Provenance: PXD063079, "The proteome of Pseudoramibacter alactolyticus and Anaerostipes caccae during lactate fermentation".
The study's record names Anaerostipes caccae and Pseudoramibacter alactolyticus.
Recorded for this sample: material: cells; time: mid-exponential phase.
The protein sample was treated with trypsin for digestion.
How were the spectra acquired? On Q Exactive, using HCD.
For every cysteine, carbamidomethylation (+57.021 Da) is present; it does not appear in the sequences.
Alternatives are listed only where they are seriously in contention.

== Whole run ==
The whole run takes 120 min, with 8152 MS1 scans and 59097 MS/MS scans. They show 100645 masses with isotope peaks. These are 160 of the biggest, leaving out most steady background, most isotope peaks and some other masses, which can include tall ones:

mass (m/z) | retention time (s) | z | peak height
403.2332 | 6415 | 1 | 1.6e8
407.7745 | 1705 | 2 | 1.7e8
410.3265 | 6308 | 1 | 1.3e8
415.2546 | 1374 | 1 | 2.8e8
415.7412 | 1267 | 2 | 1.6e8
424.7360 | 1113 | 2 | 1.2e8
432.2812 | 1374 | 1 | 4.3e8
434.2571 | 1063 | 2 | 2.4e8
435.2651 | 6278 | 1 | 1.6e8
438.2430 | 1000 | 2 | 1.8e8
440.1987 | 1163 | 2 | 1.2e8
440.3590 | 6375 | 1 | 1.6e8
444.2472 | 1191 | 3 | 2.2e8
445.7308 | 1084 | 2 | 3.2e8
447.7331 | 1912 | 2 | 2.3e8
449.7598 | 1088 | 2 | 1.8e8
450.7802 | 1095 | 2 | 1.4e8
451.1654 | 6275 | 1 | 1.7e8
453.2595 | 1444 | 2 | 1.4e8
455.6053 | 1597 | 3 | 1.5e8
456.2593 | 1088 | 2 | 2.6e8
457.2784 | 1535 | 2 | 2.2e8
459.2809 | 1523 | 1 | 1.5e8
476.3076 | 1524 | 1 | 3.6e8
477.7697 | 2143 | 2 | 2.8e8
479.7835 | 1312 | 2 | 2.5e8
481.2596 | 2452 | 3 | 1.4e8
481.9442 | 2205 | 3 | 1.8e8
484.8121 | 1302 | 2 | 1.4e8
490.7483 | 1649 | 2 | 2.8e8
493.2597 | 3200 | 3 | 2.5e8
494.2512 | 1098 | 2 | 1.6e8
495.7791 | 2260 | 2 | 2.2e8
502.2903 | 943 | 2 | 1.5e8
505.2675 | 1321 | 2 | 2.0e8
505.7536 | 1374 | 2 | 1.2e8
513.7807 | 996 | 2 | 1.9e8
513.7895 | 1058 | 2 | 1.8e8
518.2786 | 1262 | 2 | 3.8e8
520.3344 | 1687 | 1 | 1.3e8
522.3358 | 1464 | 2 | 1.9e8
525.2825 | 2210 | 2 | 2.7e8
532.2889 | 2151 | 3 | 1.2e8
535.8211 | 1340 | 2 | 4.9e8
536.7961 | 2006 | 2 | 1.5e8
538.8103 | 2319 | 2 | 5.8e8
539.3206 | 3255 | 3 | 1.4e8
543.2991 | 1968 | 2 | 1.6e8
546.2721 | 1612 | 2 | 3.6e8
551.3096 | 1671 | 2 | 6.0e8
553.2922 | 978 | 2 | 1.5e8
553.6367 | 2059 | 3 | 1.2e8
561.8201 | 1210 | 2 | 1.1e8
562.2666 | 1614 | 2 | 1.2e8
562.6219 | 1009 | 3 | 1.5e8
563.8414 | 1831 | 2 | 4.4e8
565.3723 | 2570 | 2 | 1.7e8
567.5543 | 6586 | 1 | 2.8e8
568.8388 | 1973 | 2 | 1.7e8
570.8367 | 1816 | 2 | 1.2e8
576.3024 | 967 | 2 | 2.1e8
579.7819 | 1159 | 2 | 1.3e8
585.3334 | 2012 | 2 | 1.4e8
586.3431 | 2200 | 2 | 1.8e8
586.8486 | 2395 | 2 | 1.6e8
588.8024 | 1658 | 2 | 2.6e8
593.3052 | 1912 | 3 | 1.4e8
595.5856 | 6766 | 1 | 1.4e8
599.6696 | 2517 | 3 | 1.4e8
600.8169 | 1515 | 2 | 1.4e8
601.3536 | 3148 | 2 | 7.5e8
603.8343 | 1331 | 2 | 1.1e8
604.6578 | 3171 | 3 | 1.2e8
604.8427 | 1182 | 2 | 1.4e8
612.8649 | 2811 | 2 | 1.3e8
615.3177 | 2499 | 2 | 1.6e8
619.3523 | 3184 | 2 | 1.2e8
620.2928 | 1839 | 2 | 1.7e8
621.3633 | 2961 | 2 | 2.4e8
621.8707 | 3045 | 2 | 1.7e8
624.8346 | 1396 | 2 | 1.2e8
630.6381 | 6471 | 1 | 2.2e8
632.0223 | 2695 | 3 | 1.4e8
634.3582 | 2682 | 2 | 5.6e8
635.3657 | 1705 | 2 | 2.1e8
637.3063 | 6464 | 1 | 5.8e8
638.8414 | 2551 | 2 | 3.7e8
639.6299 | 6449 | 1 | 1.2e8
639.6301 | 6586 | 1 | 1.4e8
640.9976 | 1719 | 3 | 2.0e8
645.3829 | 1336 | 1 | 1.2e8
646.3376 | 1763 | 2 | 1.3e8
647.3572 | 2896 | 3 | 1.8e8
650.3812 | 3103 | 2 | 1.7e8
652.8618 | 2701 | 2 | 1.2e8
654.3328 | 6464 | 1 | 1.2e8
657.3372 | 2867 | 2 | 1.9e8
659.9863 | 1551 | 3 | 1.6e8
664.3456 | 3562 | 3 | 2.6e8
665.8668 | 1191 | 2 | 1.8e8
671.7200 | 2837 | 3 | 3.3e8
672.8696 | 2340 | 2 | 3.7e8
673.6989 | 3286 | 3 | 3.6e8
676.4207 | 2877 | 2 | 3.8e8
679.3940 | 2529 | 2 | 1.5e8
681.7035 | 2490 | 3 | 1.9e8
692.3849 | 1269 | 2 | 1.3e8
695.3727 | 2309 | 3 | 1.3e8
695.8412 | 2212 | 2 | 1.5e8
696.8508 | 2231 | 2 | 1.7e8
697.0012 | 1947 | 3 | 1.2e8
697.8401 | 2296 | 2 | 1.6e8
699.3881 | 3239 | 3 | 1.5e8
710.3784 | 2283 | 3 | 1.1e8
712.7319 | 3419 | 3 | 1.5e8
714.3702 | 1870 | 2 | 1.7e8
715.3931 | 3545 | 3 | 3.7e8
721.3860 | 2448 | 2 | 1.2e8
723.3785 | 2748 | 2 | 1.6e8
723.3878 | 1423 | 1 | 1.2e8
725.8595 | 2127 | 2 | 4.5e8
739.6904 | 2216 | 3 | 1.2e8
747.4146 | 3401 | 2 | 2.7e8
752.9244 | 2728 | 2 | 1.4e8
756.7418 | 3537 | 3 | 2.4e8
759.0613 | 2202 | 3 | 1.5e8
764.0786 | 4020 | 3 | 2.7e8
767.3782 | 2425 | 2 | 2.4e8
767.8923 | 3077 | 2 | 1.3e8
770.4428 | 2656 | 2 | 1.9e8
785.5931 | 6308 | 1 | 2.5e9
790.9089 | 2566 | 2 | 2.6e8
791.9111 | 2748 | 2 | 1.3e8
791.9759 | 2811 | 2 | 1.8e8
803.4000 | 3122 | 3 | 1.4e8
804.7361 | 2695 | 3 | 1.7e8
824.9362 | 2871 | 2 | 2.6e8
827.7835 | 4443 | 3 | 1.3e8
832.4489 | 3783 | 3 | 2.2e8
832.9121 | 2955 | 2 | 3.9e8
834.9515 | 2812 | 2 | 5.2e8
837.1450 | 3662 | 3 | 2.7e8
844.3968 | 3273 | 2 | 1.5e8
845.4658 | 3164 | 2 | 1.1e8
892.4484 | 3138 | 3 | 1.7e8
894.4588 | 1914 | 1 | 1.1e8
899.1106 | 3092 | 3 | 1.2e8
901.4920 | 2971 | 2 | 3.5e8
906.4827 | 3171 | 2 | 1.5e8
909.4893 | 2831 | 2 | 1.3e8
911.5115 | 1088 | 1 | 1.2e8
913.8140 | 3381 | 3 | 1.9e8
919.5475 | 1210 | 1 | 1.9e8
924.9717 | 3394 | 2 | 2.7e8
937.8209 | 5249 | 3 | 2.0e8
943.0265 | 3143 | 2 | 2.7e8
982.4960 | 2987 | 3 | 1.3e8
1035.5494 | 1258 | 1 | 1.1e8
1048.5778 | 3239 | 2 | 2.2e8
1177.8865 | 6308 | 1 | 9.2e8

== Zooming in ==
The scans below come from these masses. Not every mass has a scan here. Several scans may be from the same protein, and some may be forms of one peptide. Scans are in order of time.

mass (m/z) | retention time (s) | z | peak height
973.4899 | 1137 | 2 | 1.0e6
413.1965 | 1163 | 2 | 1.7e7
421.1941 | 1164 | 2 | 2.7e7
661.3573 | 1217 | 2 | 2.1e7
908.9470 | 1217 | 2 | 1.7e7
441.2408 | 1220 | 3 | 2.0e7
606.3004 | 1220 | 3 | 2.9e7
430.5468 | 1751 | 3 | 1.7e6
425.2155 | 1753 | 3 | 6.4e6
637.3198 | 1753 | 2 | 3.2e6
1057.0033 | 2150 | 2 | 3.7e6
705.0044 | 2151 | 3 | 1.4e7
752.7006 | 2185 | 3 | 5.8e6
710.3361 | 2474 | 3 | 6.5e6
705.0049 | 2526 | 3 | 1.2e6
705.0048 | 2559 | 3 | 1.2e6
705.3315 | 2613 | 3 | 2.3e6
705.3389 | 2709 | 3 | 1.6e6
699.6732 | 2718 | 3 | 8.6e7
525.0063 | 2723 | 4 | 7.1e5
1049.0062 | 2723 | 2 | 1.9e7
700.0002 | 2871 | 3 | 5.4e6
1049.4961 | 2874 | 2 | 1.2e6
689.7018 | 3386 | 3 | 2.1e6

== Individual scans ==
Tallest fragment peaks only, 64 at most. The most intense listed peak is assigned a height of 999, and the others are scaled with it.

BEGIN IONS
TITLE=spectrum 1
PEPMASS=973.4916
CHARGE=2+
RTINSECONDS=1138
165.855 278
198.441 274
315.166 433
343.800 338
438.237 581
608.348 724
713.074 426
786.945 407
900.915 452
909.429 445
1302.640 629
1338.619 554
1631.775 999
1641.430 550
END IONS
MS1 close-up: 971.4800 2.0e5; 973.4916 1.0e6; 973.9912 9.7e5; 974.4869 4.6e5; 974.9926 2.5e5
Shortlist:
- KAN[Deamidated]ELSGQVSGEHGIGYAK (prob. 55%)
Peak annotations:
y4: 438.237
y6: 608.348
y13: 1302.640
y16: 1631.775
y18++: 909.429
b3: 315.166
b13: 1338.619
y18-NH3++: 900.915

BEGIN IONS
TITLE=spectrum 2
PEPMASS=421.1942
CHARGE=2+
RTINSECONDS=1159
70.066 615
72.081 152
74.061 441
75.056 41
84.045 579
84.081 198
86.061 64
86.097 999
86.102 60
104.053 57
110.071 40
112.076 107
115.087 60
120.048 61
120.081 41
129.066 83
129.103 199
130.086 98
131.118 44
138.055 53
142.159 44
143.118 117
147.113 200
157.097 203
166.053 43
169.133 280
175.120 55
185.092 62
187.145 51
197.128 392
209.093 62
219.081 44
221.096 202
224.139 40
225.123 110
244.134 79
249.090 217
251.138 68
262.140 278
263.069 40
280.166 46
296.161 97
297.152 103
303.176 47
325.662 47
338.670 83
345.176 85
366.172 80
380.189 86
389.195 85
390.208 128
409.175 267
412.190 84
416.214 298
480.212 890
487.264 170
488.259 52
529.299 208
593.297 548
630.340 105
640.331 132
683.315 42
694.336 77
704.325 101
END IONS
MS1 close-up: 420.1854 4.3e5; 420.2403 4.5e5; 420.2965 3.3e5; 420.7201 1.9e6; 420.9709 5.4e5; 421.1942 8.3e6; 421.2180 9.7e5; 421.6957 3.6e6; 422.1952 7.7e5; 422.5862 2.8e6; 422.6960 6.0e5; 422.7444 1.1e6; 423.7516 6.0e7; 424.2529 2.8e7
Shortlist:
- M[Oxidation]TLAM[Oxidation]DK (prob. 99%)
Peak annotations:
y1: 147.113
y2: 262.140
y3: 409.175
y4: 480.212
y5: 593.297
y5++: 297.152
b2: 249.090
y1-H2O: 129.103
y1-NH3: 130.086
y3-CH4SO: 345.176
y4-CH4SO: 416.214
y5-CH4SO: 529.299
y6-H2O++: 338.670
b2-CH4SO: 185.092
a1: 120.048
a2: 221.096
precursor-CH4SO++: 389.195
precursor-H2O++: 412.190
AM[Oxidation] internal: 219.081
M[Oxidation]D internal: 263.069
imm T: 74.061
imm K-NH3: 84.081
imm L/I: 86.097
imm M: 104.053

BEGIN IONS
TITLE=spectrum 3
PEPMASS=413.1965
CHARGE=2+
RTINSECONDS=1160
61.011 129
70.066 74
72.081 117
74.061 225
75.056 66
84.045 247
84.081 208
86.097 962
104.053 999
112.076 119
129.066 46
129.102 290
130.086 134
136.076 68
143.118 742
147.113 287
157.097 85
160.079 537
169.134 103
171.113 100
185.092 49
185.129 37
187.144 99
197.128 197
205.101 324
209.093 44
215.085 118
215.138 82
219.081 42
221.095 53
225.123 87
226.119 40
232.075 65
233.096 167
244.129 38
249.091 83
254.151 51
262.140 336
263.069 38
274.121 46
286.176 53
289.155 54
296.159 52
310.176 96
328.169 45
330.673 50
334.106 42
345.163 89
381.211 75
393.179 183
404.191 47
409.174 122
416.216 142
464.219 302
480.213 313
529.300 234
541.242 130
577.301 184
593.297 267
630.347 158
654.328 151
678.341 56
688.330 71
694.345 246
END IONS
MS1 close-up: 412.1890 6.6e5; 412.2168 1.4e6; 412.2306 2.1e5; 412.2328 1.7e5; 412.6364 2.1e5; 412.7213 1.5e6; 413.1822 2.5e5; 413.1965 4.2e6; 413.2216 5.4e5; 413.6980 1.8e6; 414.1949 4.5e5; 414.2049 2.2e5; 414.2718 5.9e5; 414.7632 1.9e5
Against scan 2, the neutral mass is about 16.00 Da lighter. Shared peaks include that scan's y1, y2, y3, y4 and y5. Moved by the same mass: that scan's b2 to 233.096.
Shortlist:
- MTLAM[Oxidation]DK (prob. 99%)
Peak annotations:
y1: 147.113
y2: 262.140
y3: 409.174
y4: 480.213
y5: 593.297
y6: 694.345
b2: 233.096
y1-H2O: 129.102
y1-NH3: 130.086
y2-H2O: 244.129
y4-CH4SO: 416.216
y5-CH4SO: 529.300
y6-CH4SO: 630.347
b2-H2O: 215.085
b3-H2O: 328.169
a2: 205.101
precursor-H2O++: 404.191
LA internal: 185.129
TL-CO internal: 187.144
TL-H2O internal: 197.128
TL internal: 215.138
AM[Oxidation] internal: 219.081
M[Oxidation]D internal: 263.069
TLA internal: 286.176
AM[Oxidation]D internal: 334.106
imm T: 74.061
imm K-NH3: 84.081
imm L/I: 86.097
imm M: 104.053

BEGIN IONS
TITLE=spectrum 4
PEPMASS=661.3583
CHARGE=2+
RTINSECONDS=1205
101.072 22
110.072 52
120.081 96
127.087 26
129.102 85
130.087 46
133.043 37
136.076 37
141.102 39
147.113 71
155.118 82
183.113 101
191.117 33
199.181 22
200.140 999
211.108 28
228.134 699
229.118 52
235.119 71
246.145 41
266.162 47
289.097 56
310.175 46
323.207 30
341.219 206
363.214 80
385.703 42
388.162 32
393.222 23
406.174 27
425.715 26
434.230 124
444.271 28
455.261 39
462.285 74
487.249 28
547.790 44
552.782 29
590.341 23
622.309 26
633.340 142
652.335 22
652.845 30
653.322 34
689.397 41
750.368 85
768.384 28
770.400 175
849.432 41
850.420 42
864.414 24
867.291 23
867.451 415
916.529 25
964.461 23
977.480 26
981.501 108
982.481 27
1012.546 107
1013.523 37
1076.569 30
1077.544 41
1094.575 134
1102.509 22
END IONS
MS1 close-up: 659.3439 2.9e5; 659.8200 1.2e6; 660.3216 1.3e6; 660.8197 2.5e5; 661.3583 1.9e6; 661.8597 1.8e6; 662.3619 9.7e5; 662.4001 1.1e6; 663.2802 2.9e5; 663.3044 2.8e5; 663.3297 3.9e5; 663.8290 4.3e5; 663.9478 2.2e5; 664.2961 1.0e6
Shortlist:
- NILNPHKVCQV (prob. 99%)
Peak annotations:
y2: 246.145
y3: 406.174
y5: 633.340
y6: 770.400
y6++: 385.703
y7: 867.451
y7++: 434.230
y8: 981.501
y9: 1094.575
y9++: 547.790
b2: 228.134
b3: 341.219
b4: 455.261
b8: 916.529
b9: 1076.569
y2-NH3: 229.118
y3-H2O: 388.162
y7-NH3: 850.420
y7-NH3++: 425.715
y8-NH3: 964.461
y9-NH3: 1077.544
b2-NH3: 211.108
b3-H2O: 323.207
a2: 200.140
precursor-NH3++: 652.845
PH internal: 235.119
HK internal: 266.162
CQ internal: 289.097
PHK internal: 363.214
PHKV internal: 462.285
PHKVC internal: 622.309
PHKVCQ internal: 750.368
imm Q: 101.072
imm H: 110.072
imm C(cam): 133.043

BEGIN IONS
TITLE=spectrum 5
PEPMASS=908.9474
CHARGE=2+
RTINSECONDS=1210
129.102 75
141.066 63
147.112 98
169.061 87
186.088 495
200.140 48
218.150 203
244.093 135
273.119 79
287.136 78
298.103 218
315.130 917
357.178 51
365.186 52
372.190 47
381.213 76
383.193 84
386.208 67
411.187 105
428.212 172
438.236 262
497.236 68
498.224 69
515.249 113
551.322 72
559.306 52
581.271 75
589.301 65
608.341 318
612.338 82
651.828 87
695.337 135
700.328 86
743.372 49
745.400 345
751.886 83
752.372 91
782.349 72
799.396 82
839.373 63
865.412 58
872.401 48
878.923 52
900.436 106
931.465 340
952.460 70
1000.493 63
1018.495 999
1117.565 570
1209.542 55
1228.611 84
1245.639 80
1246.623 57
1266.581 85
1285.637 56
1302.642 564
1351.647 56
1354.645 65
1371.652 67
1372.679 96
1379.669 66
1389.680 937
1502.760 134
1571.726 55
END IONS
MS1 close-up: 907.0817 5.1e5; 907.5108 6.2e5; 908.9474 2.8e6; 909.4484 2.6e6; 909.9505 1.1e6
Shortlist:
- ANELSGQVSGEHGIGYAK (prob. 99%)
Peak annotations:
y1: 147.112
y2: 218.150
y3: 381.213
y4: 438.236
y5: 551.322
y6: 608.341
y7: 745.400
y9: 931.465
y10: 1018.495
y11: 1117.565
y12: 1245.639
y13: 1302.642
y13++: 651.828
y14: 1389.680
y14++: 695.337
y15: 1502.760
y15++: 751.886
b2: 186.088
b3: 315.130
b4: 428.212
b5: 515.249
b7: 700.328
b8: 799.396
b12: 1209.542
b13: 1266.581
b14: 1379.669
y1-H2O: 129.102
y2-H2O: 200.140
y10-H2O: 1000.493
y12-NH3: 1228.611
y14-H2O: 1371.652
y15-NH3++: 743.372
b2-NH3: 169.061
b3-NH3: 298.103
b4-NH3: 411.187
b5-H2O: 497.236
b5-NH3: 498.224
a3: 287.136
precursor-NH3++: 900.436
NE internal: 244.093
SGQ internal: 273.119
NEL internal: 357.178
SGQV internal: 372.190

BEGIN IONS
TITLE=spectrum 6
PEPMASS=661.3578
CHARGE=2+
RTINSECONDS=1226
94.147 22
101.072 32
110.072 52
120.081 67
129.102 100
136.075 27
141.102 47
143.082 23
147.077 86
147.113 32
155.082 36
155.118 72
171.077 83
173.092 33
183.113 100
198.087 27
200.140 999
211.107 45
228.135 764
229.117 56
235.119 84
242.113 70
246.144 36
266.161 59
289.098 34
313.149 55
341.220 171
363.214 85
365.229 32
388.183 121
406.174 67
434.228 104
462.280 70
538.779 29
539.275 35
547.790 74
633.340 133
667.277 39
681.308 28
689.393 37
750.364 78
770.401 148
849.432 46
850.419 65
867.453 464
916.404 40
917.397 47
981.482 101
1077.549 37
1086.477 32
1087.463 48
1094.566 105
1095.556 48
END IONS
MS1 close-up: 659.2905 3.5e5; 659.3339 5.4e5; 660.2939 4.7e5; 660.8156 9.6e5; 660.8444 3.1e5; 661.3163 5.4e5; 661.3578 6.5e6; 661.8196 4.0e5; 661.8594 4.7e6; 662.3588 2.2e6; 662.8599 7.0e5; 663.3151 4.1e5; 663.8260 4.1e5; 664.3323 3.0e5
Same precursor as scan 4 and at about the same time. Shared peaks include that scan's y3, y5, y6, y7, y7++, y8, y9 and y9++.
Shortlist:
- NILNPHKVCQV (prob. 99%)
Peak annotations:
y2: 246.144
y3: 406.174
y5: 633.340
y6: 770.401
y7: 867.453
y7++: 434.228
y8: 981.482
y9: 1094.566
y9++: 547.790
b2: 228.135
b3: 341.220
b9++: 538.779
y2-NH3: 229.117
y7-NH3: 850.419
y9-NH3: 1077.549
y9-NH3++: 539.275
b2-NH3: 211.107
a2: 200.140
PH internal: 235.119
HK internal: 266.161
CQ internal: 289.098
PHK internal: 363.214
HKV internal: 365.229
PHKV internal: 462.280
imm Q: 101.072
imm H: 110.072

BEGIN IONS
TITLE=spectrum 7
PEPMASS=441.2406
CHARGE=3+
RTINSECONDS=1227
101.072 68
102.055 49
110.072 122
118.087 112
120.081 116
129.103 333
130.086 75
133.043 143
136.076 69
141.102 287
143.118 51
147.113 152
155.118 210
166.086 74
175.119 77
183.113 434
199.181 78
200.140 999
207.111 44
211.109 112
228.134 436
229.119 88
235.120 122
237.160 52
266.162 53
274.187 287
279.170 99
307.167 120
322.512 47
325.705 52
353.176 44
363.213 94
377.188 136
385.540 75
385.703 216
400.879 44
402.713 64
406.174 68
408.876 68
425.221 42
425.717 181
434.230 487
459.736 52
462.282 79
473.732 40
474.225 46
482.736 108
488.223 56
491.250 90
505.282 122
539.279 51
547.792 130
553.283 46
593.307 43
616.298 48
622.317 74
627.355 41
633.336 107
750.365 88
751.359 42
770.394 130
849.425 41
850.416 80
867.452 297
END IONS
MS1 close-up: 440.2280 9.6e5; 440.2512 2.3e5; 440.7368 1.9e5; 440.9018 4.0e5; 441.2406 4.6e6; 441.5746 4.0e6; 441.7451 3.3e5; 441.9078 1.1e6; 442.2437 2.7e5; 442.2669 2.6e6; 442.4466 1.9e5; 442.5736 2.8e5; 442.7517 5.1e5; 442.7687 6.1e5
The same neutral mass as scan 6, at another charge and at about the same time. The peaks in common include scan 6's b2, y3, y5, y6, y7, y7++ and y9++.
Shortlist:
- NILNPHKVCQV (prob. 99%)
Peak annotations:
y1: 118.087
y3: 406.174
y5: 633.336
y6: 770.394
y6++: 385.703
y7: 867.452
y7++: 434.230
y8++: 491.250
y9++: 547.792
b2: 228.134
y2-NH3: 229.119
y4-NH3: 488.223
y6-NH3++: 377.188
y7-NH3: 850.416
y7-NH3++: 425.717
y8-NH3++: 482.736
y9-NH3++: 539.279
b2-NH3: 211.109
a2: 200.140
PH internal: 235.120
HK internal: 266.162
PHK internal: 363.213
PHKV internal: 462.282
PHKVC internal: 622.317
imm Q: 101.072
imm H: 110.072
imm C(cam): 133.043

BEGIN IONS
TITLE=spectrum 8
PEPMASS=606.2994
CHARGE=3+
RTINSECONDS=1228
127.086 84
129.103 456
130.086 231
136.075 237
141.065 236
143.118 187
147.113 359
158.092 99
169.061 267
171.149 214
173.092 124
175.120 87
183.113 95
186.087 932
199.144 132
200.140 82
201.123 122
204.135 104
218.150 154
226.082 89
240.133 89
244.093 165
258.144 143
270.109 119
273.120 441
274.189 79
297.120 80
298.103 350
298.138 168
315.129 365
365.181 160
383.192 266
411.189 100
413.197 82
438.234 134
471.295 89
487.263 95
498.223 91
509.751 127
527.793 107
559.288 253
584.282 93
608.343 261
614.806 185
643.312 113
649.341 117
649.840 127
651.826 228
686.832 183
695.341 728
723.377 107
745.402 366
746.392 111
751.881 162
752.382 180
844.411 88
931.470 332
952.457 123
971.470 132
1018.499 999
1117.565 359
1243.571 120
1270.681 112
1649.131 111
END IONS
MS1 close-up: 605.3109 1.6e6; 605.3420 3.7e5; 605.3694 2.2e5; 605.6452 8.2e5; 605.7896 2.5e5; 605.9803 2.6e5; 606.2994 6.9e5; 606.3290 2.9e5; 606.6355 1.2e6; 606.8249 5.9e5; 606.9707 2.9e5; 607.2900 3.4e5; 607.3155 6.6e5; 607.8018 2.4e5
The same neutral mass as scan 5, at another charge and at about the same time. Shared peaks include scan 5's y6, y7, y9, y10, y11, y13++, y14++ and y15++.
Shortlist:
- ANELSGQVSGEHGIGYAK (prob. 99%)
Peak annotations:
y1: 147.113
y2: 218.150
y4: 438.234
y6: 608.343
y7: 745.402
y9: 931.470
y10: 1018.499
y10++: 509.751
y11: 1117.565
y11++: 559.288
y13++: 651.826
y14++: 695.341
y15++: 751.881
b2: 186.087
b3: 315.129
y1-H2O: 129.103
y1-NH3: 130.086
y2-H2O: 200.140
y2-NH3: 201.123
y12-NH3++: 614.806
y13-NH3++: 643.312
y14-NH3++: 686.832
b2-NH3: 169.061
b3-H2O: 297.120
b3-NH3: 298.103
b4-NH3: 411.189
b5-NH3: 498.223
a2: 158.092
NE-H2O internal: 226.082
LSG-H2O internal: 240.133
NE internal: 244.093
LSG internal: 258.144
SGQ internal: 273.120
imm Y: 136.075
y15++ 13C: 752.382

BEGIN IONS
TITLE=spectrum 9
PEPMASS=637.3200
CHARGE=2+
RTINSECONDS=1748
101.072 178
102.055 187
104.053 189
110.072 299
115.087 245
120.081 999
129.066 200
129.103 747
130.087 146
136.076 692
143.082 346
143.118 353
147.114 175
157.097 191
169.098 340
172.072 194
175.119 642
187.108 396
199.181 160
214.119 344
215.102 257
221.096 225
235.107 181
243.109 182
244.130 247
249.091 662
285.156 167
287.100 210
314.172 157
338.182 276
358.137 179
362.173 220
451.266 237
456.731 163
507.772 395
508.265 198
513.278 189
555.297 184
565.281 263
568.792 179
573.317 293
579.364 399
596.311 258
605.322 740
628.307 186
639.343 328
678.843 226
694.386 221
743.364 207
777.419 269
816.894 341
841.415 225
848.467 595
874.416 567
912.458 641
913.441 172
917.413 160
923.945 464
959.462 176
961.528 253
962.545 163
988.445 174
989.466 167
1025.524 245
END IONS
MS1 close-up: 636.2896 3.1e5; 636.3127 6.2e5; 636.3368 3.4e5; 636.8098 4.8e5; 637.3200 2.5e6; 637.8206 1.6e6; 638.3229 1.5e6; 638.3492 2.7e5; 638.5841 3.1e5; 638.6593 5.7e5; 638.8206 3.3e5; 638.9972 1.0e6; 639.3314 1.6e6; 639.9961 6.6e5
Relative to scan 2, the neutral mass is about 432.25 Da heavier. Shared peaks include that scan's b2. Shifted by that mass, divided by the ion's charge: that scan's y1 to 579.364 (y4 here), y2 to 694.386 (y5 here), y3 to 841.415 (y6 here), y4 to 912.458 (y7 here), y5++ to 513.278 (y8++ here).
Shortlist:
- M[Oxidation]TLAM[Oxidation]DKIYR (prob. 99%)
Peak annotations:
y1: 175.119
y2: 338.182
y3: 451.266
y4: 579.364
y5: 694.386
y6: 841.415
y7: 912.458
y7++: 456.731
y8++: 513.278
b2: 249.091
b3: 362.173
y6-CH4SO: 777.419
y7-CH4SO: 848.467
a2: 221.096
precursor-H2O++: 628.307
imm M: 104.053
imm Y: 136.076

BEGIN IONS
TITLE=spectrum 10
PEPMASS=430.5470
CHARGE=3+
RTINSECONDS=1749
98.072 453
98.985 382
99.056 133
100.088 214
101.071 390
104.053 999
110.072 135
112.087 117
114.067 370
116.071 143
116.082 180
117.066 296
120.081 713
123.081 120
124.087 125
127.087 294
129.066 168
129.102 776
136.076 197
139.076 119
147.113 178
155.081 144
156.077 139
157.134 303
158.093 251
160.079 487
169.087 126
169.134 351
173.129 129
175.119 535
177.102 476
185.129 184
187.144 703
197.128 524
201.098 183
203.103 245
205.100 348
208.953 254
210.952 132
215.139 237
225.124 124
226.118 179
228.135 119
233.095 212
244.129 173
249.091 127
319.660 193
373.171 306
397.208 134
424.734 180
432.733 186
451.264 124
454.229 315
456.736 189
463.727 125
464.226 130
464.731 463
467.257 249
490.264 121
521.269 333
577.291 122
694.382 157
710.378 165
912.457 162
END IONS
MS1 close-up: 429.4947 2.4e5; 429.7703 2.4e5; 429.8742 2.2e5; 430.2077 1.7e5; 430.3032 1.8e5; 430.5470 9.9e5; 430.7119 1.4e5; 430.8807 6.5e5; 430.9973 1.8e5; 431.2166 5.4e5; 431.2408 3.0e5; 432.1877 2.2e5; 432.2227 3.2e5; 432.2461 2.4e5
Against scan 9, the neutral mass is about 15.99 Da heavier. Shared peaks include that scan's b2, y1, y3 and y5. Shifted by that mass, divided by the ion's charge: scan 9's y7++ to 464.731, y8++ to 521.269.
Shortlist:
- M[Oxidation]TLAM[Dioxidation]DKIYR (prob. 55%)
Peak annotations:
y1: 175.119
y3: 451.264
y5: 694.382
y7++: 464.731
y8++: 521.269
b2: 249.091
y1-NH3: 158.093
imm M: 104.053
imm R-NH3: 112.087
imm Y: 136.076

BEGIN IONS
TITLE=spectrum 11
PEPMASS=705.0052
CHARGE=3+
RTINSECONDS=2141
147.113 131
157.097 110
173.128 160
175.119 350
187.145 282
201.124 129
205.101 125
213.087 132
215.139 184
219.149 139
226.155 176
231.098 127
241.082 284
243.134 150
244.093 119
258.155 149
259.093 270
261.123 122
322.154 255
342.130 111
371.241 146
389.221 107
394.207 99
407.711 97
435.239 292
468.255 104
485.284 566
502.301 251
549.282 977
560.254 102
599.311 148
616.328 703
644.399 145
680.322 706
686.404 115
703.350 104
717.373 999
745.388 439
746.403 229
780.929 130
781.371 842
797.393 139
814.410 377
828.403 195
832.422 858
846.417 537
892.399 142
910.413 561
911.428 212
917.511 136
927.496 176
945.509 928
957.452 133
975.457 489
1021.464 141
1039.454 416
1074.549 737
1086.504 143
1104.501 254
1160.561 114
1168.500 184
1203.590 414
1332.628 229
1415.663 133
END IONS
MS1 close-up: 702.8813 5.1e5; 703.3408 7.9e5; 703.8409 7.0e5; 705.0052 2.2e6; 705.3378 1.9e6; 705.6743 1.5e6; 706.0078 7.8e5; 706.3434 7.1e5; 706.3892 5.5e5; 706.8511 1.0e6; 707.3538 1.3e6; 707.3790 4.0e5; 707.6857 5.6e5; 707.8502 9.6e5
Shortlist:
- KPYLNESLEEETMNIM[Oxidation]R (prob. 99%)
Peak annotations:
y1: 175.119
y2: 322.154
y3: 435.239
y4: 549.282
y5: 680.322
y6: 781.371
y7: 910.413
y8: 1039.454
y9: 1168.500
b2: 226.155
b3: 389.221
b4: 502.301
b6: 745.388
b7: 832.422
b8: 945.509
b9: 1074.549
b10: 1203.590
b11: 1332.628
y2-CH4SO: 258.155
y3-CH4SO: 371.241
y4-CH4SO: 485.284
y5-CH4SO: 616.328
y6-CH4SO: 717.373
y7-CH4SO: 846.417
y7-H2O: 892.399
y8-CH4SO: 975.457
y9-CH4SO: 1104.501
b7-H2O: 814.410
b7-H2O++: 407.711
b8-H2O: 927.496
b12-H2O: 1415.663
a8: 917.511
SL-CO internal: 173.128
SL internal: 201.124
ET-H2O internal: 213.087
LE-CO internal: 215.139
ET internal: 231.098
EE-H2O internal: 241.082
LE internal: 243.134
NE internal: 244.093
EE internal: 259.093
PY internal: 261.123

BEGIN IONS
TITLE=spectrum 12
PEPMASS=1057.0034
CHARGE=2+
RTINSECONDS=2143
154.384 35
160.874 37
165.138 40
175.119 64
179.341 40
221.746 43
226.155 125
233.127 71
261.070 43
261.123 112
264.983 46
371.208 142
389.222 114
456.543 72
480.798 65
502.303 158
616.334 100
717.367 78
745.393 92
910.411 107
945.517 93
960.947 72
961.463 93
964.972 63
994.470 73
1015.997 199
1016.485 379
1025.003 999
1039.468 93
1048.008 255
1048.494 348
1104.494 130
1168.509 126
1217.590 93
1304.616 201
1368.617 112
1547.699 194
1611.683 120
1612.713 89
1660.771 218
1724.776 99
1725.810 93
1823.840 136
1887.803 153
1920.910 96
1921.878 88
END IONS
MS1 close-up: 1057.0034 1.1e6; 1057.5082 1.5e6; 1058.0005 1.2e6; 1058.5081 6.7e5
Same neutral mass as scan 11, at another charge and at about the same time. A modification may sit on another residue here, which would move the fragments between the two sites. The peaks in common include scan 11's b3, b4, b6, b8, y1, y7, y8 and y9.
Shortlist:
- KPYLNESLEEETM[Oxidation]NIMR (prob. 50%)
- KPYLNESLEEETMNIM[Oxidation]R (prob. 45%)
The doubt is over which residue is modified.
Peak annotations (first sequence):
y1: 175.119
y7: 910.411
y8: 1039.468
y9: 1168.509
y11: 1368.617
y13: 1611.683
y14: 1724.776
b2: 226.155
b3: 389.222
b4: 502.303
b5: 616.334
b6: 745.393
b8: 945.517
y9-CH4SO: 1104.494
y10-CH4SO: 1217.590
y11-CH4SO: 1304.616
y13-CH4SO: 1547.699
y16-CH4SO: 1920.910
b3-H2O: 371.208
b16-NH3: 1921.878
b16-H2O++: 960.947
precursor-CH4SO++: 1025.003
precursor-H2O++: 1048.008
precursor-NH3++: 1048.494

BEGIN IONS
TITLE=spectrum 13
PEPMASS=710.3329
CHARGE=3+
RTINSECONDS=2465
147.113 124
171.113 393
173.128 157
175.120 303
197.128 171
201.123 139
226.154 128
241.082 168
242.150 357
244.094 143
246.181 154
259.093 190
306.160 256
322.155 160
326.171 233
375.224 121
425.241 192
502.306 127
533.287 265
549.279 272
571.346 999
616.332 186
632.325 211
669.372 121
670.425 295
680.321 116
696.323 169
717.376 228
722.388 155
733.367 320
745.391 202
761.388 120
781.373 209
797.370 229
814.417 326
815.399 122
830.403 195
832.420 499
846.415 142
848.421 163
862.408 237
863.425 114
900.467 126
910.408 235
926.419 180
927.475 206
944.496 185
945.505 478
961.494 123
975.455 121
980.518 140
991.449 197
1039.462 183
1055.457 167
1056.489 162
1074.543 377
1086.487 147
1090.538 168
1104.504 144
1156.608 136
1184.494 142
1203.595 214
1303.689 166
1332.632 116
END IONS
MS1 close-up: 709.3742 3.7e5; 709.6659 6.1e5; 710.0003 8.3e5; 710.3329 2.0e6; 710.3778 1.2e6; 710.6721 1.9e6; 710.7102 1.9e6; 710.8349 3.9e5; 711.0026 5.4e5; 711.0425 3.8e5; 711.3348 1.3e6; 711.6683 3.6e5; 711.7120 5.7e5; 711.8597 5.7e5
Compared with scan 11, this peptide measures about 15.98 Da heavier. The peaks in common include scan 11's b7, b8, b9, b10, b11, y1, y2 and y4. Moved by the same mass: that scan's y6 to 797.370, y8 to 1055.457, y9 to 1184.494.
Shortlist:
- KPYLNESLEEETM[Oxidation]NIM[Oxidation]R (prob. 90%)
Peak annotations:
y1: 175.120
y2: 322.155
y4: 549.279
y5: 696.323
y6: 797.370
y7: 926.419
y8: 1055.457
y9: 1184.494
b2: 226.154
b4: 502.306
b6: 745.391
b7: 832.420
b8: 945.505
b9: 1074.543
b10: 1203.595
b11: 1332.632
y5-CH4SO: 632.325
y6-CH4SO: 733.367
y7-CH4SO: 862.408
y8-CH4SO: 991.449
b7-H2O: 814.417
b7-NH3: 815.399

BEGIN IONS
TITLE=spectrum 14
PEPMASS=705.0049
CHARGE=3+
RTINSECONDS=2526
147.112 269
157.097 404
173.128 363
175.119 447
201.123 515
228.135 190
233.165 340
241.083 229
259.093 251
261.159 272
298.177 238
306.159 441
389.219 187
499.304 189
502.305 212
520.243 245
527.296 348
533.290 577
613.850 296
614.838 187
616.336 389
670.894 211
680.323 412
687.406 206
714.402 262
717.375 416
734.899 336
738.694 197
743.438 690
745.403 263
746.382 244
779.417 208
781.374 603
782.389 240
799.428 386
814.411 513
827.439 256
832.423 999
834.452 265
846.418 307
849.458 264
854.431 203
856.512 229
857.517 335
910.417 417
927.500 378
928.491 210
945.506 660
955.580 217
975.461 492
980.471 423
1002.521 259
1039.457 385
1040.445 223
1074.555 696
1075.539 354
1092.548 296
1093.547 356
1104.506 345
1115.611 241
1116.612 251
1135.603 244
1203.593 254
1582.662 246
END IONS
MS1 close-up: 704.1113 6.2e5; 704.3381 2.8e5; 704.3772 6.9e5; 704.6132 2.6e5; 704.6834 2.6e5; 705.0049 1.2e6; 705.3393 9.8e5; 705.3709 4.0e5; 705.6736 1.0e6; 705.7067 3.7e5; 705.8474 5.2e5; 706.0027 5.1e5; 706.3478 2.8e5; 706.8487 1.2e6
Same precursor as scan 11, but 6 min later. A modification may sit on another residue here, which would move the fragments between the two sites. The peaks in common include that scan's b8, b9, b10, y1, y5, y6, y7 and y8.
Shortlist:
- KPYLNESLEEETM[Oxidation]NIMR (prob. 99%)
Peak annotations:
y1: 175.119
y2: 306.159
y4: 533.290
y5: 680.323
y6: 781.374
y7: 910.417
y8: 1039.457
b3: 389.219
b4: 502.305
b7: 832.423
b8: 945.506
b9: 1074.555
b10: 1203.593
y6-CH4SO: 717.375
y7-CH4SO: 846.418
y8-CH4SO: 975.461
y9-CH4SO: 1104.506
b7-H2O: 814.411
b8-H2O: 927.500
b8-NH3: 928.491
YLNE internal: 520.243

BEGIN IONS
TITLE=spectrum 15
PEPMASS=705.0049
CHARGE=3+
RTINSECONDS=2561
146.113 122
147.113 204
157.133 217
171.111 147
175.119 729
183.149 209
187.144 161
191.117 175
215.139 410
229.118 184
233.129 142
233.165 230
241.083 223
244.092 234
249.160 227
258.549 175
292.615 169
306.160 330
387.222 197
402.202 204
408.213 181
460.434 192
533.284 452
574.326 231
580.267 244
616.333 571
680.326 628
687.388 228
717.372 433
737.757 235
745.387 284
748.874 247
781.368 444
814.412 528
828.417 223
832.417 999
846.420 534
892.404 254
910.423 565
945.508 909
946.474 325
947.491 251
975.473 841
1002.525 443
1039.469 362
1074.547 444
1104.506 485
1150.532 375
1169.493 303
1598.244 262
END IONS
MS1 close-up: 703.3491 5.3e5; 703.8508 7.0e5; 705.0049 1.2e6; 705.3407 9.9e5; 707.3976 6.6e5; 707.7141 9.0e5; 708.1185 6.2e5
Same precursor as scan 14. Recurring here: scan 14's b9, y1, y2, y4, y5, y6, y7 and y8.
Shortlist:
- KPYLNESLEEETM[Oxidation]NIMR (prob. 99%)
Peak annotations:
y1: 175.119
y2: 306.160
y4: 533.284
y5: 680.326
y6: 781.368
y7: 910.423
y8: 1039.469
b5: 616.333
b6: 745.387
b7: 832.417
b8: 945.508
b9: 1074.547
y6-CH4SO: 717.372
y7-H2O: 892.404
y9-CH4SO: 1104.506
b7-H2O: 814.412
NE internal: 244.092

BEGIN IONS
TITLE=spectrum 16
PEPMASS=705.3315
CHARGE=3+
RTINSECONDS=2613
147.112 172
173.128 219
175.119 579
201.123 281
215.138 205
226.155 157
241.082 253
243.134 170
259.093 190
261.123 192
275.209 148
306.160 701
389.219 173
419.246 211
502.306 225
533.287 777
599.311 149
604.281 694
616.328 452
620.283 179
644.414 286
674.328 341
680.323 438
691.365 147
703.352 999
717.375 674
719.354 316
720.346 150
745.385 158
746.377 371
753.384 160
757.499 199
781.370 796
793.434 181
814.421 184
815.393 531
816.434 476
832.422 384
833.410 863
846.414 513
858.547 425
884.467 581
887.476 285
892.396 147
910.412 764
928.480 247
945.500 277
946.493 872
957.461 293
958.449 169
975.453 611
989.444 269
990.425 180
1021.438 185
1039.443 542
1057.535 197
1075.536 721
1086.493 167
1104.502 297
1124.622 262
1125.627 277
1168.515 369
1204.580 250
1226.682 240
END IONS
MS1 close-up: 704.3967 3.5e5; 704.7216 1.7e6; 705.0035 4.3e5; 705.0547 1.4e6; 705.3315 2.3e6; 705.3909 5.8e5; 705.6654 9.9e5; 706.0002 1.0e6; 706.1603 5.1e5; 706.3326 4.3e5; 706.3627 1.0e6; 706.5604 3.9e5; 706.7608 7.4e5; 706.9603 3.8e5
Relative to scan 11, this peptide measures about 0.98 Da heavier. Shared peaks include scan 11's b3, b4, y1, y5, y6, y7, y8 and y9. Moved by the same mass: scan 11's b6 to 746.377, b7 to 833.410, b8 to 946.493, b9 to 1075.536, b10 to 1204.580.
Shortlist:
- KPYLN[Deamidated]ESLEEETM[Oxidation]NIMR (prob. 85%)
Peak annotations:
y1: 175.119
y2: 306.160
y3: 419.246
y4: 533.287
y5: 680.323
y6: 781.370
y7: 910.412
y8: 1039.443
y9: 1168.515
b2: 226.155
b3: 389.219
b4: 502.306
b6: 746.377
b7: 833.410
b8: 946.493
b9: 1075.536
b10: 1204.580
y5-CH4SO: 616.328
y6-CH4SO: 717.375
y7-CH4SO: 846.414
y7-H2O: 892.396
y8-CH4SO: 975.453
y8-H2O: 1021.438
y9-CH4SO: 1104.502
b5-H2O: 599.311
b7-H2O: 815.393
b8-H2O: 928.480
b9-H2O: 1057.535
SL-CO internal: 173.128
SL internal: 201.123
LE-CO internal: 215.138
EE-H2O internal: 241.082
LE internal: 243.134
EE internal: 259.093
PY internal: 261.123

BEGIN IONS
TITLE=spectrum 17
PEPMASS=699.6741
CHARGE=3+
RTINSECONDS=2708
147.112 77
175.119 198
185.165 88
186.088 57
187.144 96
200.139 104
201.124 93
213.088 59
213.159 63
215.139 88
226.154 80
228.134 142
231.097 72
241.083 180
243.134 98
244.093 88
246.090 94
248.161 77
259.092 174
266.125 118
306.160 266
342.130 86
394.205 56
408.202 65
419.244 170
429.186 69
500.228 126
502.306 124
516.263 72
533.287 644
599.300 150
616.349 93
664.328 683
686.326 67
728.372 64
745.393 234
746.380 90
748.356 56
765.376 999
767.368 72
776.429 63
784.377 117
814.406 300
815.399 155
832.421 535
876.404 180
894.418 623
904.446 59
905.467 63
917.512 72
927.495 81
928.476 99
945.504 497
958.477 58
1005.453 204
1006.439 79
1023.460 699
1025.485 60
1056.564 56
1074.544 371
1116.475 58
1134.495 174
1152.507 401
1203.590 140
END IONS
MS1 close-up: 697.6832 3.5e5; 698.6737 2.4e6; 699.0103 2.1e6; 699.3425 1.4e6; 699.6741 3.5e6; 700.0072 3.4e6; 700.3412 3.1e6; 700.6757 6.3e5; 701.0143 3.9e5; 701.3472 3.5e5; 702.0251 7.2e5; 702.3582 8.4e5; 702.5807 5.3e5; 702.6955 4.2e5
Compared with scan 14, this peptide measures about 15.99 Da lighter. Shared peaks include that scan's b4, b7, b8, b9, b10, y1, y2 and y4. Moved by the same mass: that scan's y5 to 664.328, y6 to 765.376, y7 to 894.418, y8 to 1023.460.
Shortlist:
- KPYLNESLEEETMNIMR (prob. 99%)
Peak annotations:
y1: 175.119
y2: 306.160
y3: 419.244
y4: 533.287
y5: 664.328
y6: 765.376
y7: 894.418
y8: 1023.460
y9: 1152.507
b2: 226.154
b4: 502.306
b5: 616.349
b6: 745.393
b7: 832.421
b8: 945.504
b9: 1074.544
b10: 1203.590
y4-NH3: 516.263
y6-NH3: 748.356
y7-H2O: 876.404
y8-H2O: 1005.453
y8-NH3: 1006.439
y9-H2O: 1134.495
b7-H2O: 814.406
b7-NH3: 815.399
b7-NH3++: 408.202
b8-H2O: 927.495
b8-NH3: 928.476
a8: 917.512
LN-CO internal: 200.139
SL internal: 201.124
ET-H2O internal: 213.088
LE-CO internal: 215.139
LN internal: 228.134
ET internal: 231.097
EE-H2O internal: 241.083
LE internal: 243.134
NE internal: 244.093
MN internal: 246.090
EE internal: 259.092

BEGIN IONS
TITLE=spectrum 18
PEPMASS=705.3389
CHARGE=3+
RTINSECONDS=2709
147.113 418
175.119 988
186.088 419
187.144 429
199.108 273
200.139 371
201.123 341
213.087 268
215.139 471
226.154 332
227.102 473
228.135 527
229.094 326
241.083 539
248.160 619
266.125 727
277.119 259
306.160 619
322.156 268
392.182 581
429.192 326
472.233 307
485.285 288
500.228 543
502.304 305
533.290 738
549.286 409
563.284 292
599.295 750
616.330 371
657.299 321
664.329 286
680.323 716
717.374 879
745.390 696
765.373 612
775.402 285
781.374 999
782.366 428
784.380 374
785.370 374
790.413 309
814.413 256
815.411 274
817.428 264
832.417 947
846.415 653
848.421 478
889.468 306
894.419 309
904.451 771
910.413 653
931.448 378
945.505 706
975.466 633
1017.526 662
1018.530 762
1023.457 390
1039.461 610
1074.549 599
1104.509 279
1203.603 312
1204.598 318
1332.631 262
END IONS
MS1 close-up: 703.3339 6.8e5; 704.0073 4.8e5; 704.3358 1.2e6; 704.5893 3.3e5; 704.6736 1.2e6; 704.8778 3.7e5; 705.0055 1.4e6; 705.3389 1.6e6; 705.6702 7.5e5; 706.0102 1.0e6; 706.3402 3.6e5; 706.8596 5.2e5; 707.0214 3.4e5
Shortlist:
- KPYLNESLEEETM[Oxidation]NIMR picked at isotope +1 (prob. 50%)
- KPYLNESLEEETMNIM[Oxidation]R picked at isotope +1 (prob. 50%)
The doubt is over which residue is modified.
Peak annotations (first sequence):
y1: 175.119
y2: 306.160
y4: 533.290
y5: 680.323
y6: 781.374
y7: 910.413
y8: 1039.461
b2: 226.154
b4: 502.304
b6: 745.390
b7: 832.417
b8: 945.505
b9: 1074.549
b10: 1203.603
b11: 1332.631
y6-CH4SO: 717.374
y7-CH4SO: 846.415
y8-CH4SO: 975.466
y9-CH4SO: 1104.509
b7-H2O: 814.413
b7-H2O 13C: 815.411
b10 13C: 1204.598

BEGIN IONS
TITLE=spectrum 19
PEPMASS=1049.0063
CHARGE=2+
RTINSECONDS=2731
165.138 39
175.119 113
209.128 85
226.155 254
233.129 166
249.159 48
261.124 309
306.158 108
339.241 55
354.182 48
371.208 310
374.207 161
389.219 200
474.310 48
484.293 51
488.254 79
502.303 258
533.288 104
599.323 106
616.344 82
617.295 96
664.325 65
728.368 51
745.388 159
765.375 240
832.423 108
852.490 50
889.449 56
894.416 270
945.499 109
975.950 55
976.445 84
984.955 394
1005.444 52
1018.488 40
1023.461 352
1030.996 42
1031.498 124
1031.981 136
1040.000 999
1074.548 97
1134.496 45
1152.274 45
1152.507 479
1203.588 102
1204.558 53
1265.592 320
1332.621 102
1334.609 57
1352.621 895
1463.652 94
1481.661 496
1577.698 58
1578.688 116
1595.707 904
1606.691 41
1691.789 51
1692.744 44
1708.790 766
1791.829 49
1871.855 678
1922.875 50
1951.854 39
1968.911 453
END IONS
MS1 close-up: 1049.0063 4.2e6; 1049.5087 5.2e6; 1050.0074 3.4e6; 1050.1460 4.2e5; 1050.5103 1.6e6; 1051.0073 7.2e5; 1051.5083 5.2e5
Same neutral mass as scan 17, in a different charge state and at about the same time. Shared peaks include scan 17's y1, y2, y4, y5, y6, y7, y8 and y9.
Shortlist:
- KPYLNESLEEETMNIMR (prob. 99%)
Peak annotations:
y1: 175.119
y2: 306.158
y4: 533.288
y5: 664.325
y6: 765.375
y7: 894.416
y8: 1023.461
y9: 1152.507
y10: 1265.592
y11: 1352.621
y12: 1481.661
y13: 1595.707
y14: 1708.790
y15: 1871.855
y16: 1968.911
y16++: 984.955
b2: 226.155
b3: 389.219
b4: 502.303
b5: 616.344
b6: 745.388
b7: 832.423
b8: 945.499
b9: 1074.548
b10: 1203.588
b11: 1332.621
b15: 1791.829
b16: 1922.875
y8-H2O: 1005.444
y9-H2O: 1134.496
y11-H2O: 1334.609
y12-H2O: 1463.652
y13-H2O: 1577.698
y13-NH3: 1578.688
y16-H2O++: 975.950
y16-NH3++: 976.445
b2-NH3: 209.128
b3-H2O: 371.208
b4-H2O: 484.293
b5-NH3: 599.323
b6-NH3: 728.368
a4: 474.310
precursor-H2O++: 1040.000
PY-CO internal: 233.129
PY internal: 261.124
PYL internal: 374.207
PYLN internal: 488.254
PYLNE internal: 617.295

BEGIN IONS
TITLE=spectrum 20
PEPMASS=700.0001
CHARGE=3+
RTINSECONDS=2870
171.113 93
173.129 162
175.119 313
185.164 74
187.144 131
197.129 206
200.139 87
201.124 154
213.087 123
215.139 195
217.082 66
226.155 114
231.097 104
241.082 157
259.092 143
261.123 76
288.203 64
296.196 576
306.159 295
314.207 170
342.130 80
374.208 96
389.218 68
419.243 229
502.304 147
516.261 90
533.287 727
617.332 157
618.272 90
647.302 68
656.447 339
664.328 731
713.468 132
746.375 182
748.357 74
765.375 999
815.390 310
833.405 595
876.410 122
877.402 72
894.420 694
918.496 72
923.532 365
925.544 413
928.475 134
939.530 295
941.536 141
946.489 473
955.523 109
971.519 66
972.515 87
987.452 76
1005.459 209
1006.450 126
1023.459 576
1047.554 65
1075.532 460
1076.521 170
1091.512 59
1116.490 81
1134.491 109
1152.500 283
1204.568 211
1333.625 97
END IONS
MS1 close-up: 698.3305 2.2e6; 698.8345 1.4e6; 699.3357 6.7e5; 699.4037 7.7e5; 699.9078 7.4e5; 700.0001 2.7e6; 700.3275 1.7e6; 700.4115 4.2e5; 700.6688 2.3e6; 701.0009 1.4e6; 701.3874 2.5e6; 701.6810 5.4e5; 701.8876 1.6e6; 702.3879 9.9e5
Relative to scan 17, this peptide measures about 0.98 Da heavier. Recurring here: scan 17's y2, y3, y4, y5, y6, y7, y8 and y9. Moved by the same mass: scan 17's b5 to 617.332, b6 to 746.375, b7 to 833.405, b8 to 946.489, b9 to 1075.532.
Shortlist:
- KPYLN[Deamidated]ESLEEETMNIMR (prob. 99%)
Peak annotations:
y1: 175.119
y2: 306.159
y3: 419.243
y4: 533.287
y5: 664.328
y6: 765.375
y7: 894.420
y8: 1023.459
y9: 1152.500
b2: 226.155
b3: 389.218
b4: 502.304
b5: 617.332
b6: 746.375
b7: 833.405
b8: 946.489
b9: 1075.532
b10: 1204.568
b11: 1333.625
y4-NH3: 516.261
y5-NH3: 647.302
y6-NH3: 748.357
y7-H2O: 876.410
y7-NH3: 877.402
y8-H2O: 1005.459
y9-H2O: 1134.491
b7-H2O: 815.390
b8-H2O: 928.475
a8: 918.496
SL-CO internal: 173.129
SL internal: 201.124
ET-H2O internal: 213.087
ES internal: 217.082
ET internal: 231.097
EE-H2O internal: 241.082
EE internal: 259.092
PY internal: 261.123
PYL internal: 374.208

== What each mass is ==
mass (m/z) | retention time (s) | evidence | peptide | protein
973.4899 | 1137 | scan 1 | KAN[Deamidated]ELSGQVSGEHGIGYAK (uncertain) | Glycolate oxidase, subunit GlcD (B0MCR1), if the peptide is right
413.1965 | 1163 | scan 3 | MTLAM[Oxidation]DK | Glycolate oxidase, subunit GlcD (B0MCR1)
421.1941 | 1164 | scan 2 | M[Oxidation]TLAM[Oxidation]DK | Glycolate oxidase, subunit GlcD (B0MCR1)
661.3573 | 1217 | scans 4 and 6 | NILNPHKVCQV | Glycolate oxidase, subunit GlcD (B0MCR1)
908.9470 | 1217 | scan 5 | ANELSGQVSGEHGIGYAK | Glycolate oxidase, subunit GlcD (B0MCR1)
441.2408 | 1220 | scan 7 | NILNPHKVCQV | Glycolate oxidase, subunit GlcD (B0MCR1)
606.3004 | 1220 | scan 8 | ANELSGQVSGEHGIGYAK | Glycolate oxidase, subunit GlcD (B0MCR1)
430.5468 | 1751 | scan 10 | M[Oxidation]TLAM[Dioxidation]DKIYR (uncertain) | Glycolate oxidase, subunit GlcD (B0MCR1), if the peptide is right
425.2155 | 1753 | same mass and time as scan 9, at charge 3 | M[Oxidation]TLAM[Oxidation]DKIYR | Glycolate oxidase, subunit GlcD (B0MCR1)
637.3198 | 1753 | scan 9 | M[Oxidation]TLAM[Oxidation]DKIYR | Glycolate oxidase, subunit GlcD (B0MCR1)
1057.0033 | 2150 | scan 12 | KPYLNESLEEETM[Oxidation]NIMR (site uncertain) | Glycolate oxidase, subunit GlcD (B0MCR1)
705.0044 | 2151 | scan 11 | KPYLNESLEEETMNIM[Oxidation]R | Glycolate oxidase, subunit GlcD (B0MCR1)
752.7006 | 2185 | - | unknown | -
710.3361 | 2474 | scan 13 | KPYLNESLEEETM[Oxidation]NIM[Oxidation]R | Glycolate oxidase, subunit GlcD (B0MCR1)
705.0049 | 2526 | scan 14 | KPYLNESLEEETM[Oxidation]NIMR | Glycolate oxidase, subunit GlcD (B0MCR1)
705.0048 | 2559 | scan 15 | KPYLNESLEEETM[Oxidation]NIMR | Glycolate oxidase, subunit GlcD (B0MCR1)
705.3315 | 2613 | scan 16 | KPYLN[Deamidated]ESLEEETM[Oxidation]NIMR | Glycolate oxidase, subunit GlcD (B0MCR1)
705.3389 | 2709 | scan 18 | KPYLNESLEEETM[Oxidation]NIMR picked at isotope +1 (site uncertain) | Glycolate oxidase, subunit GlcD (B0MCR1)
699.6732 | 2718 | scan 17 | KPYLNESLEEETMNIMR | Glycolate oxidase, subunit GlcD (B0MCR1)
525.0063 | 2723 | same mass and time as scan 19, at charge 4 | KPYLNESLEEETMNIMR | Glycolate oxidase, subunit GlcD (B0MCR1)
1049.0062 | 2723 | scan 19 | KPYLNESLEEETMNIMR | Glycolate oxidase, subunit GlcD (B0MCR1)
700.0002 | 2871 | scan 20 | KPYLN[Deamidated]ESLEEETMNIMR | Glycolate oxidase, subunit GlcD (B0MCR1)
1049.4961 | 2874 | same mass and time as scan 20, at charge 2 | KPYLN[Deamidated]ESLEEETMNIMR | Glycolate oxidase, subunit GlcD (B0MCR1)
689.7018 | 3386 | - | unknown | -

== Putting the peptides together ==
- Scans 2, 3, 4, 5, 6, 7, 8, 9, 11, 12, 13, 14, 15, 16, 17, 18, 19 and 20: 5 peptides of Glycolate oxidase, subunit GlcD (ANACAC_01353, B0MCR1, Anaerostipes caccae). These scans cover residues 402-411, 413-447 and 457-467 of its 467 residues. Scans 1 and 10 may belong here too.